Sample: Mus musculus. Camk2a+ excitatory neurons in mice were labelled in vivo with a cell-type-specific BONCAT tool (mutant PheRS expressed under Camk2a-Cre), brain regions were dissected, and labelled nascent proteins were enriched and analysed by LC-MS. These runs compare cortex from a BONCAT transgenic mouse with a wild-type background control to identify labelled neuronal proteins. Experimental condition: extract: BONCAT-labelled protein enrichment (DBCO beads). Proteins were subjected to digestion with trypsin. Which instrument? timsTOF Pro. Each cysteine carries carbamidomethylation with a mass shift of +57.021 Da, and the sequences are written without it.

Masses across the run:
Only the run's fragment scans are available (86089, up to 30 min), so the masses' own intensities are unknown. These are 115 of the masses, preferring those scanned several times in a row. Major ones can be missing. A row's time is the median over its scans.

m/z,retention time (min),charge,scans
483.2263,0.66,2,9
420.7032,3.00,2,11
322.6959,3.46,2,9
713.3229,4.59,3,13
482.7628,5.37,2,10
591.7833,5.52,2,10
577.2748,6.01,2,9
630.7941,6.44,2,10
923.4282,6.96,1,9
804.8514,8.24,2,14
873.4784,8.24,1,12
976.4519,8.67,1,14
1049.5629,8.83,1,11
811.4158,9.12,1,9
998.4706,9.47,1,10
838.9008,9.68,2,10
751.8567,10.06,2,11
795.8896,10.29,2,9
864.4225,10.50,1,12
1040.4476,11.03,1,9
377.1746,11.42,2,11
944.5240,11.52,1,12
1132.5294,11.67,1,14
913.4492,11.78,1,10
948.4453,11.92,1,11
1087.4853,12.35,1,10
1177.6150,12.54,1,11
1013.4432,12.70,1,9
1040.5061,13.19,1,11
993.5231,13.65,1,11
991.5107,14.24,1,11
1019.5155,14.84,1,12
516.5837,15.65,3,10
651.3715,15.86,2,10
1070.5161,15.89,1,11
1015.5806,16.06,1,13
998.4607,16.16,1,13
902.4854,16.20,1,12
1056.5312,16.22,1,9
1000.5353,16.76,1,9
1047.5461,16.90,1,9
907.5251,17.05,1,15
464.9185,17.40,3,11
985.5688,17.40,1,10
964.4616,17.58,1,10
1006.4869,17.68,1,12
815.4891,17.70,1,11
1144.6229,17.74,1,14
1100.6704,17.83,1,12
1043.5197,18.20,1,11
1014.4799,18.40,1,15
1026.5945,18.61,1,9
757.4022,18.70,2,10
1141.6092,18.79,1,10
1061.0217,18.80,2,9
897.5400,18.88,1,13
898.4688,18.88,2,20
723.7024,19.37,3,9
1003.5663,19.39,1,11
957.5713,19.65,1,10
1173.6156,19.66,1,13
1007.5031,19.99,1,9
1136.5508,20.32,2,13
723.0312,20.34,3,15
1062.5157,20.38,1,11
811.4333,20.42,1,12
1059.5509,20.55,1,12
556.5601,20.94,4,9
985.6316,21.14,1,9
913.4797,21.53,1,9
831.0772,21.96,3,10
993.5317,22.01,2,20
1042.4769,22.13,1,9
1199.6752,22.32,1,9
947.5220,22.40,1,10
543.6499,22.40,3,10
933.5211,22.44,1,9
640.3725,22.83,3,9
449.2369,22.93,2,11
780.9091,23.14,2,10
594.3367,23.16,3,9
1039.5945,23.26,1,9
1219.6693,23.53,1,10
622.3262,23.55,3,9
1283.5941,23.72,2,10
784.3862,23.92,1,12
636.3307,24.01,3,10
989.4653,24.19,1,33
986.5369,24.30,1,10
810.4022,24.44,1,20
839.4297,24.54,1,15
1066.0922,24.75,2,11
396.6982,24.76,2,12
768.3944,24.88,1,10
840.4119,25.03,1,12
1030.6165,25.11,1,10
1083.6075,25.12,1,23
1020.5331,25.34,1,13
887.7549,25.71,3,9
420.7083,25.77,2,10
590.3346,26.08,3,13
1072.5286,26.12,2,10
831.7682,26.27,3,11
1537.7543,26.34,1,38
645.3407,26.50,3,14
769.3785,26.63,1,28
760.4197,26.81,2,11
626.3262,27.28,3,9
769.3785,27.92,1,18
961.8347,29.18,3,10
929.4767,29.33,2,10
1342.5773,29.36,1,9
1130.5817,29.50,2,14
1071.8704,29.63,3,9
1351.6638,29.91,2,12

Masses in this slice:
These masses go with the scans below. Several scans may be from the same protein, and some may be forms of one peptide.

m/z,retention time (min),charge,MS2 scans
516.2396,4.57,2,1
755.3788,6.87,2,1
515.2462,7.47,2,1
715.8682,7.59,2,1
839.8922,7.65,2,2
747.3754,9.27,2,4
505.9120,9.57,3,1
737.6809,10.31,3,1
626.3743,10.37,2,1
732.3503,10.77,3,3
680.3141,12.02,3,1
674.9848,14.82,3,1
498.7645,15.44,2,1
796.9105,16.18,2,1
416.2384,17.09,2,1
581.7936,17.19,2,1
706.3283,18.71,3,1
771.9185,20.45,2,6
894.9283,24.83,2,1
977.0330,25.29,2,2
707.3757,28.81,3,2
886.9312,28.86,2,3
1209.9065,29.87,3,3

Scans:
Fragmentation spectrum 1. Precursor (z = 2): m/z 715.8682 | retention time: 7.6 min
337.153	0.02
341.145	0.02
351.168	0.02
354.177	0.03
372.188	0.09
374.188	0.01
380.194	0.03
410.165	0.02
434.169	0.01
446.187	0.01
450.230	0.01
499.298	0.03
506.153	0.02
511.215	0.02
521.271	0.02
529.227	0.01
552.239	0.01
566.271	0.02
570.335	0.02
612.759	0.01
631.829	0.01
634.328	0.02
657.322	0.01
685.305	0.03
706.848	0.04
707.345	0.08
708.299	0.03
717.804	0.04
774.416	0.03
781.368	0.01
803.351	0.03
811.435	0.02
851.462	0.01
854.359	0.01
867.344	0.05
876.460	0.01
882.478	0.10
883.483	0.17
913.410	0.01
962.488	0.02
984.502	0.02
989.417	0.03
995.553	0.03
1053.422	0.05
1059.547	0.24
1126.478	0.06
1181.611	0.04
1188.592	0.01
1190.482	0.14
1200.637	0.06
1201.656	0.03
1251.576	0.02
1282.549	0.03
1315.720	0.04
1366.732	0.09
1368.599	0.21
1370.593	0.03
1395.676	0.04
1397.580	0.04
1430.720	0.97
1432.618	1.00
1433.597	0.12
Suggested sequence: NKEPSTGPVAVM[+15.9949]GK, probability 90%
Source protein: DnaJ heat shock protein family (Hsp40) member B5 (Dnajb5, A2AG30)
Marked peaks: 351.17 y3; 450.23 y4; 521.27 y5; 774.42 y8; 962.49 y10; 1059.55 y11; 1188.59 y12; 372.19 b3; 657.32 b6; 995.55 y11-CH4SO; 354.18 b3-H2O; 707.35 p-NH3(2+); 1430.72 p

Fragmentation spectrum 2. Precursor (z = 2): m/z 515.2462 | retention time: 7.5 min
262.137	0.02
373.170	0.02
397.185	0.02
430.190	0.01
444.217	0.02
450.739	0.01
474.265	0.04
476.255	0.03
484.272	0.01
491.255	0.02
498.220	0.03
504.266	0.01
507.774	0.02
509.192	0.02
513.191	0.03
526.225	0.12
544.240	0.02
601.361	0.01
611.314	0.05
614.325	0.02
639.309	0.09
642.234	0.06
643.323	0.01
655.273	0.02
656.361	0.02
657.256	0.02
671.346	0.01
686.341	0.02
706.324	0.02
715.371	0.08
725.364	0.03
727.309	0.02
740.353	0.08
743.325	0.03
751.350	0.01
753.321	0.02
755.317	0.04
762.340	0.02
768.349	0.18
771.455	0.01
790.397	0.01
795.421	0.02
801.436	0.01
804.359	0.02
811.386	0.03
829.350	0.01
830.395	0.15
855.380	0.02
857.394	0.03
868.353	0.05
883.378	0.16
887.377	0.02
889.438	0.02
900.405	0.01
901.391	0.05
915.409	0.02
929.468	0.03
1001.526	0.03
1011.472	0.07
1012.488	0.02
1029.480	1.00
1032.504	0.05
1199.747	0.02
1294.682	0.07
Suggested sequence: [-17.0265]-QREELEDK, probability 99%
Source protein: Leucine zipper putative tumor suppressor 3 (Lzts3, A2AHG0)
Marked peaks: 262.14 y2; 504.27 y4; 397.19 b3; 526.23 b4; 639.31 b5; 768.35 b6; 883.38 b7; 373.17 y3-H2O; 509.19 b4-NH3; 611.31 a5; 740.35 a6; 855.38 a7; 1029.48 p

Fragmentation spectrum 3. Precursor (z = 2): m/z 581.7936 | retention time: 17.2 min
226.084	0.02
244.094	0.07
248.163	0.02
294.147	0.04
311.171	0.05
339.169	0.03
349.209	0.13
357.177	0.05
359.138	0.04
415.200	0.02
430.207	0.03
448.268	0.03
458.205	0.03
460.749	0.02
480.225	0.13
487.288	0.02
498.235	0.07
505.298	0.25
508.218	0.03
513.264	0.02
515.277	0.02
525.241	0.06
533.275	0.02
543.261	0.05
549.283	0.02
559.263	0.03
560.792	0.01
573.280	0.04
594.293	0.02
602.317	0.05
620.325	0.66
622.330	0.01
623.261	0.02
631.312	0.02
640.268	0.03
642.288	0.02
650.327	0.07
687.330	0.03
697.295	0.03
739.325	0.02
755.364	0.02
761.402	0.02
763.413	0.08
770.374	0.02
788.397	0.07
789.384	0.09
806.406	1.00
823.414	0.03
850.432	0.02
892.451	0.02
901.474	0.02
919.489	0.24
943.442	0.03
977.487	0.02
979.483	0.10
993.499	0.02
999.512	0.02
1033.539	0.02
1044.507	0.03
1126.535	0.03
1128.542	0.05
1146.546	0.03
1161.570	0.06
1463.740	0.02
Suggested sequence: ENIWDGVTTK, probability 99%
Source protein: Protein kinase C beta type (Prkcb, P68404)
Marked peaks: 248.16 y2; 349.21 y3; 505.30 y5; 620.33 y6; 806.41 y7; 919.49 y8; 1033.54 y9; 244.09 b2; 357.18 b3; 543.26 b4; 487.29 y5-H2O; 602.32 y6-H2O; 788.40 y7-H2O; 789.38 y7-NH3; 901.47 y8-H2O; 226.08 b2-H2O; 339.17 b3-H2O; 525.24 b4-H2O; 640.27 b5-H2O; 697.30 b6-H2O; 573.28 p-NH3(2+); 359.14 int(WDG); 415.20 int(IWD); 458.21 int(WDGV)

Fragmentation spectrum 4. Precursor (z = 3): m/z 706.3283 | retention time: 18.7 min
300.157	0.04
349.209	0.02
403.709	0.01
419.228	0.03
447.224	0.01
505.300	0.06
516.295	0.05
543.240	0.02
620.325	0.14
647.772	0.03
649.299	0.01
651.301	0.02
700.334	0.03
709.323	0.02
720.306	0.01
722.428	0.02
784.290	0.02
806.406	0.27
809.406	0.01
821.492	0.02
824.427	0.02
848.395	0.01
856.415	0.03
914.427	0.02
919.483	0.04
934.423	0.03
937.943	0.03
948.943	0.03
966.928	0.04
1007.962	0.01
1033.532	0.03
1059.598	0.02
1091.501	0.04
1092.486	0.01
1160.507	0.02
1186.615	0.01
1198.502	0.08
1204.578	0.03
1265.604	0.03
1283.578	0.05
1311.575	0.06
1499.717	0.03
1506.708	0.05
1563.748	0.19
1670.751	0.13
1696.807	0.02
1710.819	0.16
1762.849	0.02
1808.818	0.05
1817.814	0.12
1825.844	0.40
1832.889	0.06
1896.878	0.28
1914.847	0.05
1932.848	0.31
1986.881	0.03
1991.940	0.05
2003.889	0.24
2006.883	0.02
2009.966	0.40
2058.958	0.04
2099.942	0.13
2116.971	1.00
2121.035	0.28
Against scan 3, the neutral mass is about 954.39 Da heavier. Shared peaks include that scan's y3, y5, y6, y7, y8 and y9. Moved by the same mass: scan 3's b3 to 1311.58 (b11 here).
Suggested sequence: IADFGM[+31.9898]CKENIWDGVTTK, probability 85%
Source protein: Protein kinase C beta type (Prkcb, P68404)
Marked peaks: 349.21 y3; 505.30 y5; 620.33 y6; 806.41 y7; 403.71 y7(2+); 919.48 y8; 1033.53 y9; 1670.75 y14; 1817.81 y15; 1932.85 y16; 966.93 y16(2+); 2003.89 y17; 300.16 b3; 447.22 b4; 1311.58 b11; 1914.85 y16-H2O; 647.77 b11-NH3(2+); 419.23 a4; 1283.58 a11; 2116.97 p

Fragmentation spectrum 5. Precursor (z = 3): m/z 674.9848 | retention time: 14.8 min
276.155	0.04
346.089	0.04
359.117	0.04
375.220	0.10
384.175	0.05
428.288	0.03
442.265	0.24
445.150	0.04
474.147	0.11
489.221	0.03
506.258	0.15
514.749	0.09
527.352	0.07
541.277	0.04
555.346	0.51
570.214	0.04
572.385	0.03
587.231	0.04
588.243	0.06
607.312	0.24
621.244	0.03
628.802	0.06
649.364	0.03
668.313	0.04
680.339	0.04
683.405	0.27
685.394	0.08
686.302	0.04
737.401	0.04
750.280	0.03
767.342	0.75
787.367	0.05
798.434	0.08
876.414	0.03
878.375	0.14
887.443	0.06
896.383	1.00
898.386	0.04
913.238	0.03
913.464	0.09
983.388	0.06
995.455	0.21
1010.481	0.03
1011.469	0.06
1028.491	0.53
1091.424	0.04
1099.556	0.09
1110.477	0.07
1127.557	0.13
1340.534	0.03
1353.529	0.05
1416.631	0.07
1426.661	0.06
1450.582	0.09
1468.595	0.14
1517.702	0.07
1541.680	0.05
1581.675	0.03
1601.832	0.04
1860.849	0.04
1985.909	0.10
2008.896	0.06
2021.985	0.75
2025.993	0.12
Suggested sequence: KDVVIQDDDVECTMVEK, probability 99%
Source protein: Protein kinase C beta type (Prkcb, P68404) (or a close relative)
Marked peaks: 276.16 y2; 375.22 y3; 506.26 y4; 607.31 y5; 767.34 y6; 384.18 y6(2+); 896.38 y7; 995.46 y8; 1110.48 y9; 1340.53 y11; 1468.60 y12; 1581.68 y13; 442.27 b4; 555.35 b5; 683.41 b6; 798.43 b7; 913.46 b8; 1028.49 b9; 514.75 b9(2+); 1127.56 b10; 628.80 b11(2+); 1416.63 b12; 878.38 y7-H2O; 489.22 y8-H2O(2+); 1450.58 y12-H2O; 1010.48 b9-H2O; 1011.47 b9-NH3; 527.35 a5; 1099.56 a10; 346.09 int(DDD); 359.12 int(QDD); 474.15 int(QDDD)

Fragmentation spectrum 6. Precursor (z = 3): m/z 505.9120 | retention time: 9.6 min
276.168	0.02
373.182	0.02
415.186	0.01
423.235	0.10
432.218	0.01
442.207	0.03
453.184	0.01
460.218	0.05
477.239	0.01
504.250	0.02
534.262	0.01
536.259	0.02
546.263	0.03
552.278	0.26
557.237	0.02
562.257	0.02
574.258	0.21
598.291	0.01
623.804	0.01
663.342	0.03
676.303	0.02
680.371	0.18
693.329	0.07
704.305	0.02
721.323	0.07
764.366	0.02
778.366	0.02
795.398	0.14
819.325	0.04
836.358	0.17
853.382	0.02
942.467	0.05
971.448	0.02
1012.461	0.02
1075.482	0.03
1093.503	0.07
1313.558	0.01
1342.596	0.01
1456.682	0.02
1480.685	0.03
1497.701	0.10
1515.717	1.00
Suggested sequence: RDTSNFDKEFTR, probability 99%
Source protein: Protein kinase C beta type (Prkcb, P68404)
Marked peaks: 276.17 y2; 423.24 y3; 552.28 y4; 680.37 y5; 795.40 y6; 942.47 y7; 373.18 b3; 460.22 b4; 574.26 b5; 721.32 b6; 836.36 b7; 1093.50 b9; 534.26 y4-H2O; 663.34 y5-NH3; 778.37 y6-NH3; 1342.60 y11-NH3; 442.21 b4-H2O; 557.24 b5-NH3; 704.31 b6-NH3; 819.33 b7-NH3; 1075.48 b9-H2O; 432.22 a4; 546.26 a5; 693.33 a6; 1515.72 p

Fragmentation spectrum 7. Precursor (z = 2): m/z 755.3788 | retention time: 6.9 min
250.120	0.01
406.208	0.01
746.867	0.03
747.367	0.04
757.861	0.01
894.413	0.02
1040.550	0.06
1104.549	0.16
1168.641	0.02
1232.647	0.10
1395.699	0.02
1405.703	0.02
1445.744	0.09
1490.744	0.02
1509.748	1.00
Suggested sequence: NYKPIM[+15.9949]QTTGNAR, probability 90%
Source protein: Neutral cholesterol ester hydrolase 1 (Nceh1, Q8BLF1)
Marked peaks: 747.37 y7; 894.41 y8; 1104.55 y10; 1232.65 y11; 1395.70 y12; 406.21 b3; 1040.55 y10-CH4SO; 1168.64 y11-CH4SO; 250.12 a2; 746.87 p-NH3(2+); 1509.75 p

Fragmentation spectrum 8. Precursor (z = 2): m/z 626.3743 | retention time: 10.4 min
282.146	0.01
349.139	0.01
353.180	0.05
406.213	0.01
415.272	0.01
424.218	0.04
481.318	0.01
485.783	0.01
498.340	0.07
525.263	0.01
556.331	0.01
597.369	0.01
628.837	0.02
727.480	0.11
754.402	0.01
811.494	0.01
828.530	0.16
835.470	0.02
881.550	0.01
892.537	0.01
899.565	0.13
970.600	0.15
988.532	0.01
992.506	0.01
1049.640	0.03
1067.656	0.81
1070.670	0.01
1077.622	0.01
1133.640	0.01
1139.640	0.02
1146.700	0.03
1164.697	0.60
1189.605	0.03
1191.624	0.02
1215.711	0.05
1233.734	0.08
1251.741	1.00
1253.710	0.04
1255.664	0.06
Suggested sequence: SPPAATTKPLLR, probability 99%
Source protein: Membrane progesterone receptor epsilon (Paqr9, Q6TCG2)
Marked peaks: 498.34 y4; 727.48 y6; 828.53 y7; 899.57 y8; 970.60 y9; 1067.66 y10; 1164.70 y11; 282.15 b3; 353.18 b4; 424.22 b5; 525.26 b6; 754.40 b8; 1077.62 b11; 481.32 y4-NH3; 811.49 y7-NH3; 881.55 y8-H2O; 1049.64 y10-H2O; 1146.70 y11-H2O; 406.21 b5-H2O; 1251.74 p

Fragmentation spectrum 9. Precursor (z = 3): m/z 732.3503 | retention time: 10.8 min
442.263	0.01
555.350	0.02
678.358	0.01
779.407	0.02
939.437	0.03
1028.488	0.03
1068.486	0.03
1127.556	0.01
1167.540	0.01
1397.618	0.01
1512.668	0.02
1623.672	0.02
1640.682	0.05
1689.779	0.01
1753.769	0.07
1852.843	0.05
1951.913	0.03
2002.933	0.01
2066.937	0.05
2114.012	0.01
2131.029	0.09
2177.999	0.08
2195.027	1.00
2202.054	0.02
Relative to scan 5, the neutral mass is about 172.10 Da heavier. Recurring here: scan 5's b4, b5, b9 and b10. Moved by the same mass: that scan's y4 to 678.36 (y5 here), y5 to 779.41 (y6 here), y6 to 939.44 (y7 here), y7 to 1068.49 (y8 here), y8 to 1167.54 (y9 here).
Suggested sequence: KDVVIQDDDVECTM[+15.9949]VEKR, probability 99%
Source protein: Protein kinase C beta type (Prkcb, P68404) (or a close relative)
Marked peaks: 678.36 y5; 779.41 y6; 939.44 y7; 1068.49 y8; 1167.54 y9; 1397.62 y11; 1640.68 y13; 1753.77 y14; 1852.84 y15; 1951.91 y16; 2066.94 y17; 442.26 b4; 555.35 b5; 1028.49 b9; 1127.56 b10; 1623.67 y13-NH3; 1689.78 y14-CH4SO; 2002.93 b17-H2O; 2195.03 p

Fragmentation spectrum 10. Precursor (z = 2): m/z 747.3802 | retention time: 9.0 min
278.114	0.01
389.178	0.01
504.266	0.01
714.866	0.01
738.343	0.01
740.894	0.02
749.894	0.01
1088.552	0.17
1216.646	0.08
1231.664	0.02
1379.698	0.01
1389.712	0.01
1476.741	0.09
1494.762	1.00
Relative to scan 7, the neutral mass is about 16.00 Da lighter. Moved by the same mass: scan 7's y10 to 1088.55, y11 to 1216.65, y12 to 1379.70.
Suggested sequence: NYKPIMQTTGNAR, probability 90%
Source protein: Neutral cholesterol ester hydrolase 1 (Nceh1, Q8BLF1)
Marked peaks: 1088.55 y10; 1216.65 y11; 1379.70 y12; 278.11 b2; 389.18 b3-NH3

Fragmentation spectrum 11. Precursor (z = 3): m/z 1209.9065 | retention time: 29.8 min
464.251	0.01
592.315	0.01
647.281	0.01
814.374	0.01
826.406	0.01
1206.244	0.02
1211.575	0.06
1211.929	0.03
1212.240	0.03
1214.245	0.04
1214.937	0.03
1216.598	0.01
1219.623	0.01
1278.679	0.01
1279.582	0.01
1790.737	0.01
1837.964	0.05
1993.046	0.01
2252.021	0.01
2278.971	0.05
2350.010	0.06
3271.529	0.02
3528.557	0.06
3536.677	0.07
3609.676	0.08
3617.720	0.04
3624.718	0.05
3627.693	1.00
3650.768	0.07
Suggested sequence: ENIWDGVTTKTFCGT[+79.9663]PDYIAPEIIAYQPYGK, probability 30% / ENIWDGVTT[+79.9663]KTFCGTPDYIAPEIIAYQPYGK, probability 20% / ENIWDGVT[+79.9663]TKTFCGTPDYIAPEIIAYQPYGK, probability 15% / ENIWDGVTTKT[+79.9663]FCGTPDYIAPEIIAYQPYGK, probability 15%
The site of the modification is ambiguous.
Source protein: Protein kinase C beta type (Prkcb, P68404)
Marked peaks, taking the likeliest candidate: 464.25 y4; 592.32 y5; 826.41 y7; 1278.68 y11; 1837.96 y16; 3271.53 y28; 814.37 b7; 1790.74 b15; 2278.97 b19; 2350.01 b20; 2252.02 b20-H3PO4; 3627.69 p

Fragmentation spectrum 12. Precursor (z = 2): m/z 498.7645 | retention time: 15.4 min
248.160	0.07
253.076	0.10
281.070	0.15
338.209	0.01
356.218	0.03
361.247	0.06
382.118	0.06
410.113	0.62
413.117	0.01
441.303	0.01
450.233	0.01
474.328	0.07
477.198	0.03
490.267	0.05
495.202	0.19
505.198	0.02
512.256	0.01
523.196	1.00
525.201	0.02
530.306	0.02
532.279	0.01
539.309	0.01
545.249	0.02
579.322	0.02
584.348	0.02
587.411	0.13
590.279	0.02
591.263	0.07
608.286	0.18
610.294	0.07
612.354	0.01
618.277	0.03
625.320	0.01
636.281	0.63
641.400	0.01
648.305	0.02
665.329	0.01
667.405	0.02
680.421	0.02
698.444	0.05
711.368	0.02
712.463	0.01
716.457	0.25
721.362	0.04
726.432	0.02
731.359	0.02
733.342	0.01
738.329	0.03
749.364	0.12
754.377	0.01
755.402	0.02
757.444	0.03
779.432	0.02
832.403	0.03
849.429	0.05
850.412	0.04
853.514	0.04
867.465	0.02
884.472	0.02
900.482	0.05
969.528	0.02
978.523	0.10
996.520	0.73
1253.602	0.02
Suggested sequence: ETEYLITK, probability 85%
Source protein: Uncharacterized protein (E130009M23Rik, Q8BPU3)
Marked peaks: 248.16 y2; 361.25 y3; 474.33 y4; 867.47 y7; 523.20 b4; 636.28 b5; 749.36 b6; 850.41 b7; 505.20 b4-H2O; 618.28 b5-H2O; 731.36 b6-H2O; 832.40 b7-H2O; 495.20 a4; 608.29 a5; 996.52 p

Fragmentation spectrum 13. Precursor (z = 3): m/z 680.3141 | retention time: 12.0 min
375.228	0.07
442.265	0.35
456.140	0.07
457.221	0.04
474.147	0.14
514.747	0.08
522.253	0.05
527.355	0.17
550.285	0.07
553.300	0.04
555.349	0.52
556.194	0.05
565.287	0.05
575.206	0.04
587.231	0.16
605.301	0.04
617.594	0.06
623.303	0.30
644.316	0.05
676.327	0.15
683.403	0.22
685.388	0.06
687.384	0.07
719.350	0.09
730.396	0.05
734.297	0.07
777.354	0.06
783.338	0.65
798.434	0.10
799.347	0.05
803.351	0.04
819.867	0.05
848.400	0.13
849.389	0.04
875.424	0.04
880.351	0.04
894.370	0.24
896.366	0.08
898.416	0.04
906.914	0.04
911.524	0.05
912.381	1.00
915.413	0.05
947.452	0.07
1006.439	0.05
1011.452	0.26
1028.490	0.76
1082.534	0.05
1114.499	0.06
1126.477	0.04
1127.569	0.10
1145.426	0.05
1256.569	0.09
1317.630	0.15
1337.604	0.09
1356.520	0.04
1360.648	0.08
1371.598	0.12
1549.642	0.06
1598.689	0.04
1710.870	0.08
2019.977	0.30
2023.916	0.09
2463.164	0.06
Relative to scan 5, this peptide measures about 15.99 Da heavier. The peaks in common include that scan's b4, b5, b6, b7, b9, b9(2+), b10 and y3. Shifted by that mass: that scan's y4 to 522.25, y5 to 623.30, y6 to 783.34, y7 to 912.38, y8 to 1011.45.
Suggested sequence: KDVVIQDDDVECTM[+15.9949]VEK, probability 99%
Source protein: Protein kinase C beta type (Prkcb, P68404) (or a close relative)
Marked peaks: 375.23 y3; 522.25 y4; 623.30 y5; 783.34 y6; 912.38 y7; 1011.45 y8; 1126.48 y9; 1356.52 y11; 799.35 y13(2+); 898.42 y15(2+); 442.27 b4; 555.35 b5; 683.40 b6; 798.43 b7; 1028.49 b9; 514.75 b9(2+); 1127.57 b10; 605.30 y5-H2O; 894.37 y7-H2O; 947.45 y8-CH4SO; 734.30 y12-NH3(2+); 527.36 a5; 474.15 int(QDDD)

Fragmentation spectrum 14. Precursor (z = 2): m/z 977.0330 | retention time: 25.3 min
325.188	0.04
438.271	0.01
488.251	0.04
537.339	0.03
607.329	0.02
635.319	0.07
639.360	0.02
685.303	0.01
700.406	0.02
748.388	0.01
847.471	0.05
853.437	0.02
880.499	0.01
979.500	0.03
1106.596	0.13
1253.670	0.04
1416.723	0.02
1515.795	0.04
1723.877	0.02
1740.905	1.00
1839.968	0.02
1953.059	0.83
Suggested sequence: LVPQVYFPEQIHDVIR, probability 99%
Source protein: Neutral cholesterol ester hydrolase 1 (Nceh1, Q8BLF1)
Marked peaks: 639.36 y5; 880.50 y7; 1106.60 y9; 1253.67 y10; 1416.72 y11; 1515.80 y12; 1740.91 y14; 1839.97 y15; 438.27 b4; 537.34 b5; 700.41 b6; 847.47 b7; 1723.88 y14-NH3; 1953.06 p; 325.19 int(VPQ); 488.25 int(PQVY); 635.32 int(PQVYF)

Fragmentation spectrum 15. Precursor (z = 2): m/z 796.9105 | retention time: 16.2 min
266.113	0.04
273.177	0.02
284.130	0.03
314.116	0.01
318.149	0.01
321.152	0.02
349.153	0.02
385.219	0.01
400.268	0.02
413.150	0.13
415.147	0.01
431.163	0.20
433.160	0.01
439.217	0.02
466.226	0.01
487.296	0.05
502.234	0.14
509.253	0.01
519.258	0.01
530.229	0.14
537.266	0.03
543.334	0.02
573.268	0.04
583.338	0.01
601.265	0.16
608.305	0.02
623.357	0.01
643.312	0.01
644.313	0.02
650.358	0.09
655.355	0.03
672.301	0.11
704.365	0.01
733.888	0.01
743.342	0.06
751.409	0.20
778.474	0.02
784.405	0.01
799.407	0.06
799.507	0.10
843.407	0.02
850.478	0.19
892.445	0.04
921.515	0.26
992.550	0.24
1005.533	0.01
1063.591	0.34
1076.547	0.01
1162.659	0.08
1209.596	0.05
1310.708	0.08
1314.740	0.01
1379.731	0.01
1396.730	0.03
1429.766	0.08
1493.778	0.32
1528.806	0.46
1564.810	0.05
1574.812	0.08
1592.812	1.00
Suggested sequence: [+27.9949]-APSM[+15.9949]VAAAVTYSKPR, probability 90%
Source protein: ATP synthase F(0) complex subunit g, mitochondrial (Atp5mg, Q9CPQ8)
Marked peaks: 400.27 y3; 487.30 y4; 650.36 y5; 751.41 y6; 850.48 y7; 921.52 y8; 992.55 y9; 1063.59 y10; 1162.66 y11; 655.36 y12(2+); 1396.73 y13; 1493.78 y14; 431.16 b4; 530.23 b5; 601.27 b6; 672.30 b7; 743.34 b8; 266.11 b3-H2O; 413.15 b4-H2O; 466.23 b5-CH4SO; 537.27 b6-CH4SO; 608.31 b7-CH4SO; 502.23 a5; 573.27 a6; 1592.81 p; 318.15 int(M[+15.9949]VA)

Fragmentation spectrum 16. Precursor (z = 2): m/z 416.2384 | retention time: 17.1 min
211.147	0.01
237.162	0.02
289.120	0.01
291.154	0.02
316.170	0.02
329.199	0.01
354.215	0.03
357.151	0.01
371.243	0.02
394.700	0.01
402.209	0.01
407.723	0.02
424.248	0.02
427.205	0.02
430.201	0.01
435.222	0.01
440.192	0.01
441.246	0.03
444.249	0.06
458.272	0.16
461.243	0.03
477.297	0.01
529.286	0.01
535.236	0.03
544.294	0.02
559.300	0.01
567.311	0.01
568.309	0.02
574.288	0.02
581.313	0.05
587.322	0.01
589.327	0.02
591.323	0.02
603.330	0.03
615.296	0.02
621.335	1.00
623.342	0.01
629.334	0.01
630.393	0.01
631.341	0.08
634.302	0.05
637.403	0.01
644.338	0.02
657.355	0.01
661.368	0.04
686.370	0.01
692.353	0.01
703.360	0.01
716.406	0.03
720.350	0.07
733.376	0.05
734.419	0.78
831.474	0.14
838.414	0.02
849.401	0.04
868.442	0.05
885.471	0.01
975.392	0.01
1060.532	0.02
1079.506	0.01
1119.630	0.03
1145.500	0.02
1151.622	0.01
Suggested sequence: PLYSPVR, probability 99%
Source protein: Tuftelin-interacting protein 11 (Tfip11, Q9ERA6)
Marked peaks: 371.24 y3; 458.27 y4; 621.34 y5; 734.42 y6; 211.15 b2; 461.24 b4; 657.36 b6; 354.22 y3-NH3; 441.25 y4-NH3; 603.33 y5-H2O; 716.41 y6-H2O; 407.72 p-NH3(2+); 831.47 p

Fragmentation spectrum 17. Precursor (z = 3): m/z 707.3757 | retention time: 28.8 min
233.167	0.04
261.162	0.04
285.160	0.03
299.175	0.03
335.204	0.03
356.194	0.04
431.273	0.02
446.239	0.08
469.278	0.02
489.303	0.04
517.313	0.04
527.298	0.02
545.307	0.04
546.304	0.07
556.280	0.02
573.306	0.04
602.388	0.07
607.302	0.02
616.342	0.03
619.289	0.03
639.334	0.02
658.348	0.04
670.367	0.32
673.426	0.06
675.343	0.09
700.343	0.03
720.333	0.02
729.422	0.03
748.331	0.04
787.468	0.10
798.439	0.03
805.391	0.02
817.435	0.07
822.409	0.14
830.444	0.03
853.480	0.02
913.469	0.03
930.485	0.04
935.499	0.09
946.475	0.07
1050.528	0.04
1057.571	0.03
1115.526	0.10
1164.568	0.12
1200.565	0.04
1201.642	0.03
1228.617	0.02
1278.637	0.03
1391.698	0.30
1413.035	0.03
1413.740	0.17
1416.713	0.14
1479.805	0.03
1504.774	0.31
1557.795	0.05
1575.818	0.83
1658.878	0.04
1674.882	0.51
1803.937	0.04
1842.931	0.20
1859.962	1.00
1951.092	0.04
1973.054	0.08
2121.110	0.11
Suggested sequence: FLGQVAINLNDIFEDKQR, probability 99%
Source protein: Rab11 family-interacting protein 2 (Rab11fip2, G3XA57)
Marked peaks: 431.27 y3; 546.30 y4; 675.34 y5; 822.41 y6; 935.50 y7; 1050.53 y8; 1164.57 y9; 639.33 y10(2+); 1391.70 y11; 1504.77 y12; 1575.82 y13; 1674.88 y14; 1859.96 y16; 930.49 y16(2+); 1973.05 y17; 261.16 b2; 446.24 b4; 545.31 b5; 616.34 b6; 729.42 b7; 805.39 y6-NH3; 1842.93 y16-NH3; 527.30 b5-H2O; 1557.80 b14-NH3; 233.17 a2; 517.31 a5; 356.19 int(GQVA)

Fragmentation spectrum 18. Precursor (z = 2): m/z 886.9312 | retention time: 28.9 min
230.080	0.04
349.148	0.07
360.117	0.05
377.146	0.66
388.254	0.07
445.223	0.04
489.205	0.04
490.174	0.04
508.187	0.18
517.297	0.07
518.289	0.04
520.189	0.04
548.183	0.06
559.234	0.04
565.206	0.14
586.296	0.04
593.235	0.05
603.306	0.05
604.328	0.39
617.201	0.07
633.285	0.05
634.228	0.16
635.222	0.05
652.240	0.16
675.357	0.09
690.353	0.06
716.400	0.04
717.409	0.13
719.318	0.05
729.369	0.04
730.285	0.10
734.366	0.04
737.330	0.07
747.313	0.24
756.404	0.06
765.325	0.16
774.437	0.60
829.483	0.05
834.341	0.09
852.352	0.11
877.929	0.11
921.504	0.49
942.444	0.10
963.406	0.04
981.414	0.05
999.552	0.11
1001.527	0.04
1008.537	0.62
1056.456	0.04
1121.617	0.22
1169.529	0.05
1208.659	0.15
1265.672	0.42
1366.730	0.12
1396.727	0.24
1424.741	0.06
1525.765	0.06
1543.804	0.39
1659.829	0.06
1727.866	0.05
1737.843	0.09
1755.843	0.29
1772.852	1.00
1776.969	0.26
Suggested sequence: NDFMGSLSFGISELQK, probability 99%
Source protein: Protein kinase C beta type (Prkcb, P68404)
Marked peaks: 388.25 y3; 517.30 y4; 604.33 y5; 717.41 y6; 774.44 y7; 921.50 y8; 1008.54 y9; 1121.62 y10; 1208.66 y11; 1265.67 y12; 1396.73 y13; 1543.80 y14; 230.08 b2; 377.15 b3; 508.19 b4; 565.21 b5; 652.24 b6; 765.33 b7; 852.35 b8; 1056.46 b10; 1169.53 b11; 690.35 y13-NH3(2+); 1525.77 y14-H2O; 360.12 b3-NH3; 490.17 b4-H2O; 548.18 b5-NH3; 634.23 b6-H2O; 635.22 b6-NH3; 747.31 b7-H2O; 834.34 b8-H2O; 981.41 b9-H2O; 349.15 a3; 737.33 a7; 877.93 p-H2O(2+); 1772.85 p

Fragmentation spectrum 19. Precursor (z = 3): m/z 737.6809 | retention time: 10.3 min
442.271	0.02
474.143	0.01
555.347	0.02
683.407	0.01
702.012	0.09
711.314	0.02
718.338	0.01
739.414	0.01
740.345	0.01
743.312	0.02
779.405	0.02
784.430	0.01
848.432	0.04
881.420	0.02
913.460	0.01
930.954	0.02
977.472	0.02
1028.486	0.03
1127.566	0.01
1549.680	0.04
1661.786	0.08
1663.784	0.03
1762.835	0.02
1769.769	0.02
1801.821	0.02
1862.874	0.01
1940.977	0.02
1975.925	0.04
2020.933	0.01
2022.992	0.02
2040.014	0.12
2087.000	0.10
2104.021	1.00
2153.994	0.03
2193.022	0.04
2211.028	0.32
Suggested sequence: KDVVIQDDDVECTM[+31.9898]VEKR, probability 35%
Source protein: Protein kinase C beta type (Prkcb, P68404) (or a close relative), if the peptide is right
Marked peaks: 1769.77 y14; 442.27 b4; 555.35 b5; 683.41 b6; 913.46 b8; 1028.49 b9; 1127.57 b10; 2211.03 p

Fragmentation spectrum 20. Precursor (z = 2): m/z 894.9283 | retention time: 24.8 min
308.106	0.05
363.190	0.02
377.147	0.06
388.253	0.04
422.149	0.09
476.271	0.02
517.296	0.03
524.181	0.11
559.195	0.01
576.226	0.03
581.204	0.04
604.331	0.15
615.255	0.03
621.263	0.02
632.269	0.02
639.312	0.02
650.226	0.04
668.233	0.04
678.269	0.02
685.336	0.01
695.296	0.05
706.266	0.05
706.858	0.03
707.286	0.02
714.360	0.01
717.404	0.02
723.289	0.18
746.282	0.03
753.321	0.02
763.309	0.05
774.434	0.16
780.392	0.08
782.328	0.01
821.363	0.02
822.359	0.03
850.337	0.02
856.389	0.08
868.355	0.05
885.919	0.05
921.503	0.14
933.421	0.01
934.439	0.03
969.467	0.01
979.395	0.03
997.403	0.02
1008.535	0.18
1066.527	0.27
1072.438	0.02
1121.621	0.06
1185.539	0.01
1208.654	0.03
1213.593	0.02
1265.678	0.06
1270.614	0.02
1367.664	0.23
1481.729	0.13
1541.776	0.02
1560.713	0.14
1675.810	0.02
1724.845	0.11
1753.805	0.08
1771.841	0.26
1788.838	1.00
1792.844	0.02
Relative to scan 18, the neutral mass is about 15.99 Da heavier. Shared peaks include that scan's y5, y6, y7, y8, y9, y10, y11 and y12. Shifted by that mass: that scan's b4 to 524.18, b5 to 581.20, b6 to 668.23, b8 to 868.36, b10 to 1072.44.
Suggested sequence: NDFM[+15.9949]GSLSFGISELQK, probability 99%
Source protein: Protein kinase C beta type (Prkcb, P68404)
Marked peaks: 388.25 y3; 517.30 y4; 604.33 y5; 717.40 y6; 774.43 y7; 921.50 y8; 1008.54 y9; 1121.62 y10; 1208.65 y11; 1265.68 y12; 706.86 y13(2+); 780.39 y14(2+); 377.15 b3; 524.18 b4; 581.20 b5; 668.23 b6; 868.36 b8; 1072.44 b10; 1185.54 b11; 1541.78 y14-H2O; 650.23 b6-H2O; 763.31 b7-H2O; 850.34 b8-H2O; 997.40 b9-H2O; 885.92 p-H2O(2+); 1788.84 p

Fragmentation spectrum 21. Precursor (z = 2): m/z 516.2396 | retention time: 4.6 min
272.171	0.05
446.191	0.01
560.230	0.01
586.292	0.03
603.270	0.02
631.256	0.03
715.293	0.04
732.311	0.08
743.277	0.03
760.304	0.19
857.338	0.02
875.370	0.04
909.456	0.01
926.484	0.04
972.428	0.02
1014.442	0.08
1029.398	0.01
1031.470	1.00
Suggested sequence: RCENAEPR, probability 99%
Source protein: Pre-mRNA-processing factor 6 (Prpf6, Q91YR7)
Marked peaks: 272.17 y2; 586.29 y5; 875.37 y7; 560.23 b4; 631.26 b5; 760.30 b6; 743.28 b6-NH3; 603.27 a5; 732.31 a6; 1031.47 p

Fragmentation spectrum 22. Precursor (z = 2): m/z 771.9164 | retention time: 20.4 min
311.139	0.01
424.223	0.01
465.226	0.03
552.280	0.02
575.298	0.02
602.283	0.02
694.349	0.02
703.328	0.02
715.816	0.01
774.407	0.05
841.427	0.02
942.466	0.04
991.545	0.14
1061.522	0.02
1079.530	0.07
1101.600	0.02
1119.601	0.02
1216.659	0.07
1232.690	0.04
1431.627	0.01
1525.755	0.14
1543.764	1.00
Suggested sequence: YFLQPEVLDKYK, probability 90%
Source protein: Neutral cholesterol ester hydrolase 1 (Nceh1, Q8BLF1)
Marked peaks: 991.55 y8; 1119.60 y9; 1232.69 y10; 311.14 b2; 424.22 b3; 552.28 b4; 1101.60 y9-H2O

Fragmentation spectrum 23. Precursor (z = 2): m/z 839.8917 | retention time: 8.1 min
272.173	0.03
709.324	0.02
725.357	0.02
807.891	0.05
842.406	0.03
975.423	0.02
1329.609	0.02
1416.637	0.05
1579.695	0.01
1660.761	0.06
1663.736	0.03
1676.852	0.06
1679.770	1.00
Suggested sequence: VYSSM[+15.9949]EQLSQHEPK, probability 90%
Source protein: Microtubule-associated serine/threonine-protein kinase 1 (Mast1, Q9R1L5)
Marked peaks: 725.36 y6; 1329.61 y11; 1416.64 y12; 1579.70 y13; 807.89 p-CH4SO(2+)

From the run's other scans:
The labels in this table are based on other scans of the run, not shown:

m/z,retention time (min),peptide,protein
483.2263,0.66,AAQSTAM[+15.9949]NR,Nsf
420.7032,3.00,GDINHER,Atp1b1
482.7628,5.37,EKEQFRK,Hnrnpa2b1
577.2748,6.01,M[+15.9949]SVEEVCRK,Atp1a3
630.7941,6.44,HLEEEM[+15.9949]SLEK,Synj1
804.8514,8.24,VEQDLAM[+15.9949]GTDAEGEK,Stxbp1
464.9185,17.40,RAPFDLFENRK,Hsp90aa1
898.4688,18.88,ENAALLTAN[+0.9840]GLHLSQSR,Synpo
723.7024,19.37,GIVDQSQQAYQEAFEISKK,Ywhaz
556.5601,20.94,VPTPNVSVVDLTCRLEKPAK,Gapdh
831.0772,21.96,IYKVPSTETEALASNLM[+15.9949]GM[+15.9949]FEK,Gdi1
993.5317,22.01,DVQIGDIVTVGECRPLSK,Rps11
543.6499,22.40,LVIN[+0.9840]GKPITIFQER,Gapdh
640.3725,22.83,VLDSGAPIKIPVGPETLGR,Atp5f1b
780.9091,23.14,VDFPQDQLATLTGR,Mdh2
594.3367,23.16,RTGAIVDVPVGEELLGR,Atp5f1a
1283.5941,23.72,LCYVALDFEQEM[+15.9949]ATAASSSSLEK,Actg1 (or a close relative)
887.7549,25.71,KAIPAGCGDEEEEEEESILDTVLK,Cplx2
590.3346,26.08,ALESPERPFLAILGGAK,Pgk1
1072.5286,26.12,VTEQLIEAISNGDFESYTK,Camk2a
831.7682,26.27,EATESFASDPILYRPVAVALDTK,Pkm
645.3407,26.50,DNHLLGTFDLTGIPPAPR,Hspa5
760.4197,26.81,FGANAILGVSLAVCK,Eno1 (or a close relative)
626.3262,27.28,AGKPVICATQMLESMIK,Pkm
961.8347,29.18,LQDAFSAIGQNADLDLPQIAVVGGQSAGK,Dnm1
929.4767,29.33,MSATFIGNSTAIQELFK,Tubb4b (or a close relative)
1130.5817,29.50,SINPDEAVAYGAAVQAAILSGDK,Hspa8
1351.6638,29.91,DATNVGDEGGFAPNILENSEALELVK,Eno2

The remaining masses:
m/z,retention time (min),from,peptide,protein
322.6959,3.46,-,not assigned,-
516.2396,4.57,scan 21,RCENAEPR,Prpf6
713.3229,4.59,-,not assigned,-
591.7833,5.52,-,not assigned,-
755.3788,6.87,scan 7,NYKPIM[+15.9949]QTTGNAR,Nceh1
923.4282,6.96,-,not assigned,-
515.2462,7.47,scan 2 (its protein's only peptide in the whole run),[-17.0265]-QREELEDK,Lzts3 (rests on one peptide)
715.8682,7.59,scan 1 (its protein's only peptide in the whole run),NKEPSTGPVAVM[+15.9949]GK,Dnajb5 (rests on one peptide)
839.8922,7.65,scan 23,VYSSM[+15.9949]EQLSQHEPK,Mast1
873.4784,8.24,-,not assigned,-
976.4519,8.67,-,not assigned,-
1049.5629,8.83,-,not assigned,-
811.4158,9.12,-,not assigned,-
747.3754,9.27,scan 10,NYKPIMQTTGNAR,Nceh1
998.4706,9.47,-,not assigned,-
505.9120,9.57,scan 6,RDTSNFDKEFTR,Prkcb
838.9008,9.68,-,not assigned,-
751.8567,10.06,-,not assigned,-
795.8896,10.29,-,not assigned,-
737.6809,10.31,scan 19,KDVVIQDDDVECTM[+31.9898]VEKR (only a guess),"Prkcb (or a close relative), if the peptide is right"
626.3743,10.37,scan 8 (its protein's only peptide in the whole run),SPPAATTKPLLR,Paqr9 (rests on one peptide)
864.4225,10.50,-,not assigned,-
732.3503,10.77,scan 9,KDVVIQDDDVECTM[+15.9949]VEKR,Prkcb (or a close relative)
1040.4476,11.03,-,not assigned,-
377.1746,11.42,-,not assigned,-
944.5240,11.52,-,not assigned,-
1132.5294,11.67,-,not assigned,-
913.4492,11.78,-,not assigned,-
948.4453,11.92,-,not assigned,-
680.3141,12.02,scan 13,KDVVIQDDDVECTM[+15.9949]VEK,Prkcb (or a close relative)
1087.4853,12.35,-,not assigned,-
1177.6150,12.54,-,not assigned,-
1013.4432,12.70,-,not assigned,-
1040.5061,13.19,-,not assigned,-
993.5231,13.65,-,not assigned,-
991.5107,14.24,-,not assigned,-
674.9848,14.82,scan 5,KDVVIQDDDVECTMVEK,Prkcb (or a close relative)
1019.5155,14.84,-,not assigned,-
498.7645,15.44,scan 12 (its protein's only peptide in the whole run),ETEYLITK,Uncharacterized protein (Q8BPU3) (rests on one peptide)
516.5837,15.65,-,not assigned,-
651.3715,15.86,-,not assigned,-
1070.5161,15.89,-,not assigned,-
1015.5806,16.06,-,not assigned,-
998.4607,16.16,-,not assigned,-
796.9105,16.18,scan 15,[+27.9949]-APSM[+15.9949]VAAAVTYSKPR,Atp5mg
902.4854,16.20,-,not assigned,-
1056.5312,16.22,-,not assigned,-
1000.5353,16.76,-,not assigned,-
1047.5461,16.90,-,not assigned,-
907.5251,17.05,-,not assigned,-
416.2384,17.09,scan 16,PLYSPVR,Tfip11
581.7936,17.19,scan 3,ENIWDGVTTK,Prkcb
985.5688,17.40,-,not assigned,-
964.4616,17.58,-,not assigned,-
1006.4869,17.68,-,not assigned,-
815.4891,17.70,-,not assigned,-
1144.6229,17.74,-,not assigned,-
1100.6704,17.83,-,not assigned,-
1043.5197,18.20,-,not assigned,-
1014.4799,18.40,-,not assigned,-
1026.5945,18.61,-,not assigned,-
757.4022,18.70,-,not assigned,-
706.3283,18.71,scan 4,IADFGM[+31.9898]CKENIWDGVTTK,Prkcb
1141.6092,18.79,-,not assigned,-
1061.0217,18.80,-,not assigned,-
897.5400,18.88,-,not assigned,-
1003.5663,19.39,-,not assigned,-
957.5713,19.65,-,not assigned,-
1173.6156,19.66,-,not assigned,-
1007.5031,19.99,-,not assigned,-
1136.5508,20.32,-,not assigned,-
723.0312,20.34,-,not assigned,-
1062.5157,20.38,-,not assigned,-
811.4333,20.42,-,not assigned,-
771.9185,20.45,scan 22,YFLQPEVLDKYK,Nceh1
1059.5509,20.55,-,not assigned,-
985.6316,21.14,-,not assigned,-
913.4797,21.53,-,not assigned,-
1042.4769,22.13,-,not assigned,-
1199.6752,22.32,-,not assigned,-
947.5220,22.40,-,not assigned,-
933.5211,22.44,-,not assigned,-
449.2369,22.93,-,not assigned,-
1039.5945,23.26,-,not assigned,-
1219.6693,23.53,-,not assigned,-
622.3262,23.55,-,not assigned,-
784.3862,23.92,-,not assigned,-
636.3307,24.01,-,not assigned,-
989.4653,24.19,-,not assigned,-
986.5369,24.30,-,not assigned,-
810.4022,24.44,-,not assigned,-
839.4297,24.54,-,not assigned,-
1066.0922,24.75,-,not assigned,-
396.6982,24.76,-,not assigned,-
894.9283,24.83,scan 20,NDFM[+15.9949]GSLSFGISELQK,Prkcb
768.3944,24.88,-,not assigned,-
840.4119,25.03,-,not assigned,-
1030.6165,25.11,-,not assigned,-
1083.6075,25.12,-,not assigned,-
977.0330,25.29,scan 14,LVPQVYFPEQIHDVIR,Nceh1
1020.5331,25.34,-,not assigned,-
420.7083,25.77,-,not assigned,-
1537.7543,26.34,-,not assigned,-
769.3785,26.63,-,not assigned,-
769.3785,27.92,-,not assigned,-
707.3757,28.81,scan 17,FLGQVAINLNDIFEDKQR,Rab11fip2
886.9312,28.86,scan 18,NDFMGSLSFGISELQK,Prkcb
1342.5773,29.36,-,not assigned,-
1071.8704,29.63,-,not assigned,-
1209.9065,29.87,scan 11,ENIWDGVTTKTFCGT[+79.9663]PDYIAPEIIAYQPYGK (site uncertain),Prkcb

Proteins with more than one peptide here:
- Scans 3, 4, 5, 6, 9, 11, 13, 18 and 20: 7 peptides of Protein kinase C beta type (Prkcb, P68404). These scans cover residues 253-268, 375-392, 482-520 and 625-636 of its 671 residues. 2 of the peptides could also come from a close relative. Scan 19 may belong here too.
- Scans 7, 10, 14 and 22: 3 peptides of Neutral cholesterol ester hydrolase 1 (Nceh1, Q8BLF1). These scans cover residues 149-164, 168-179 and 299-311 of its 408 residues.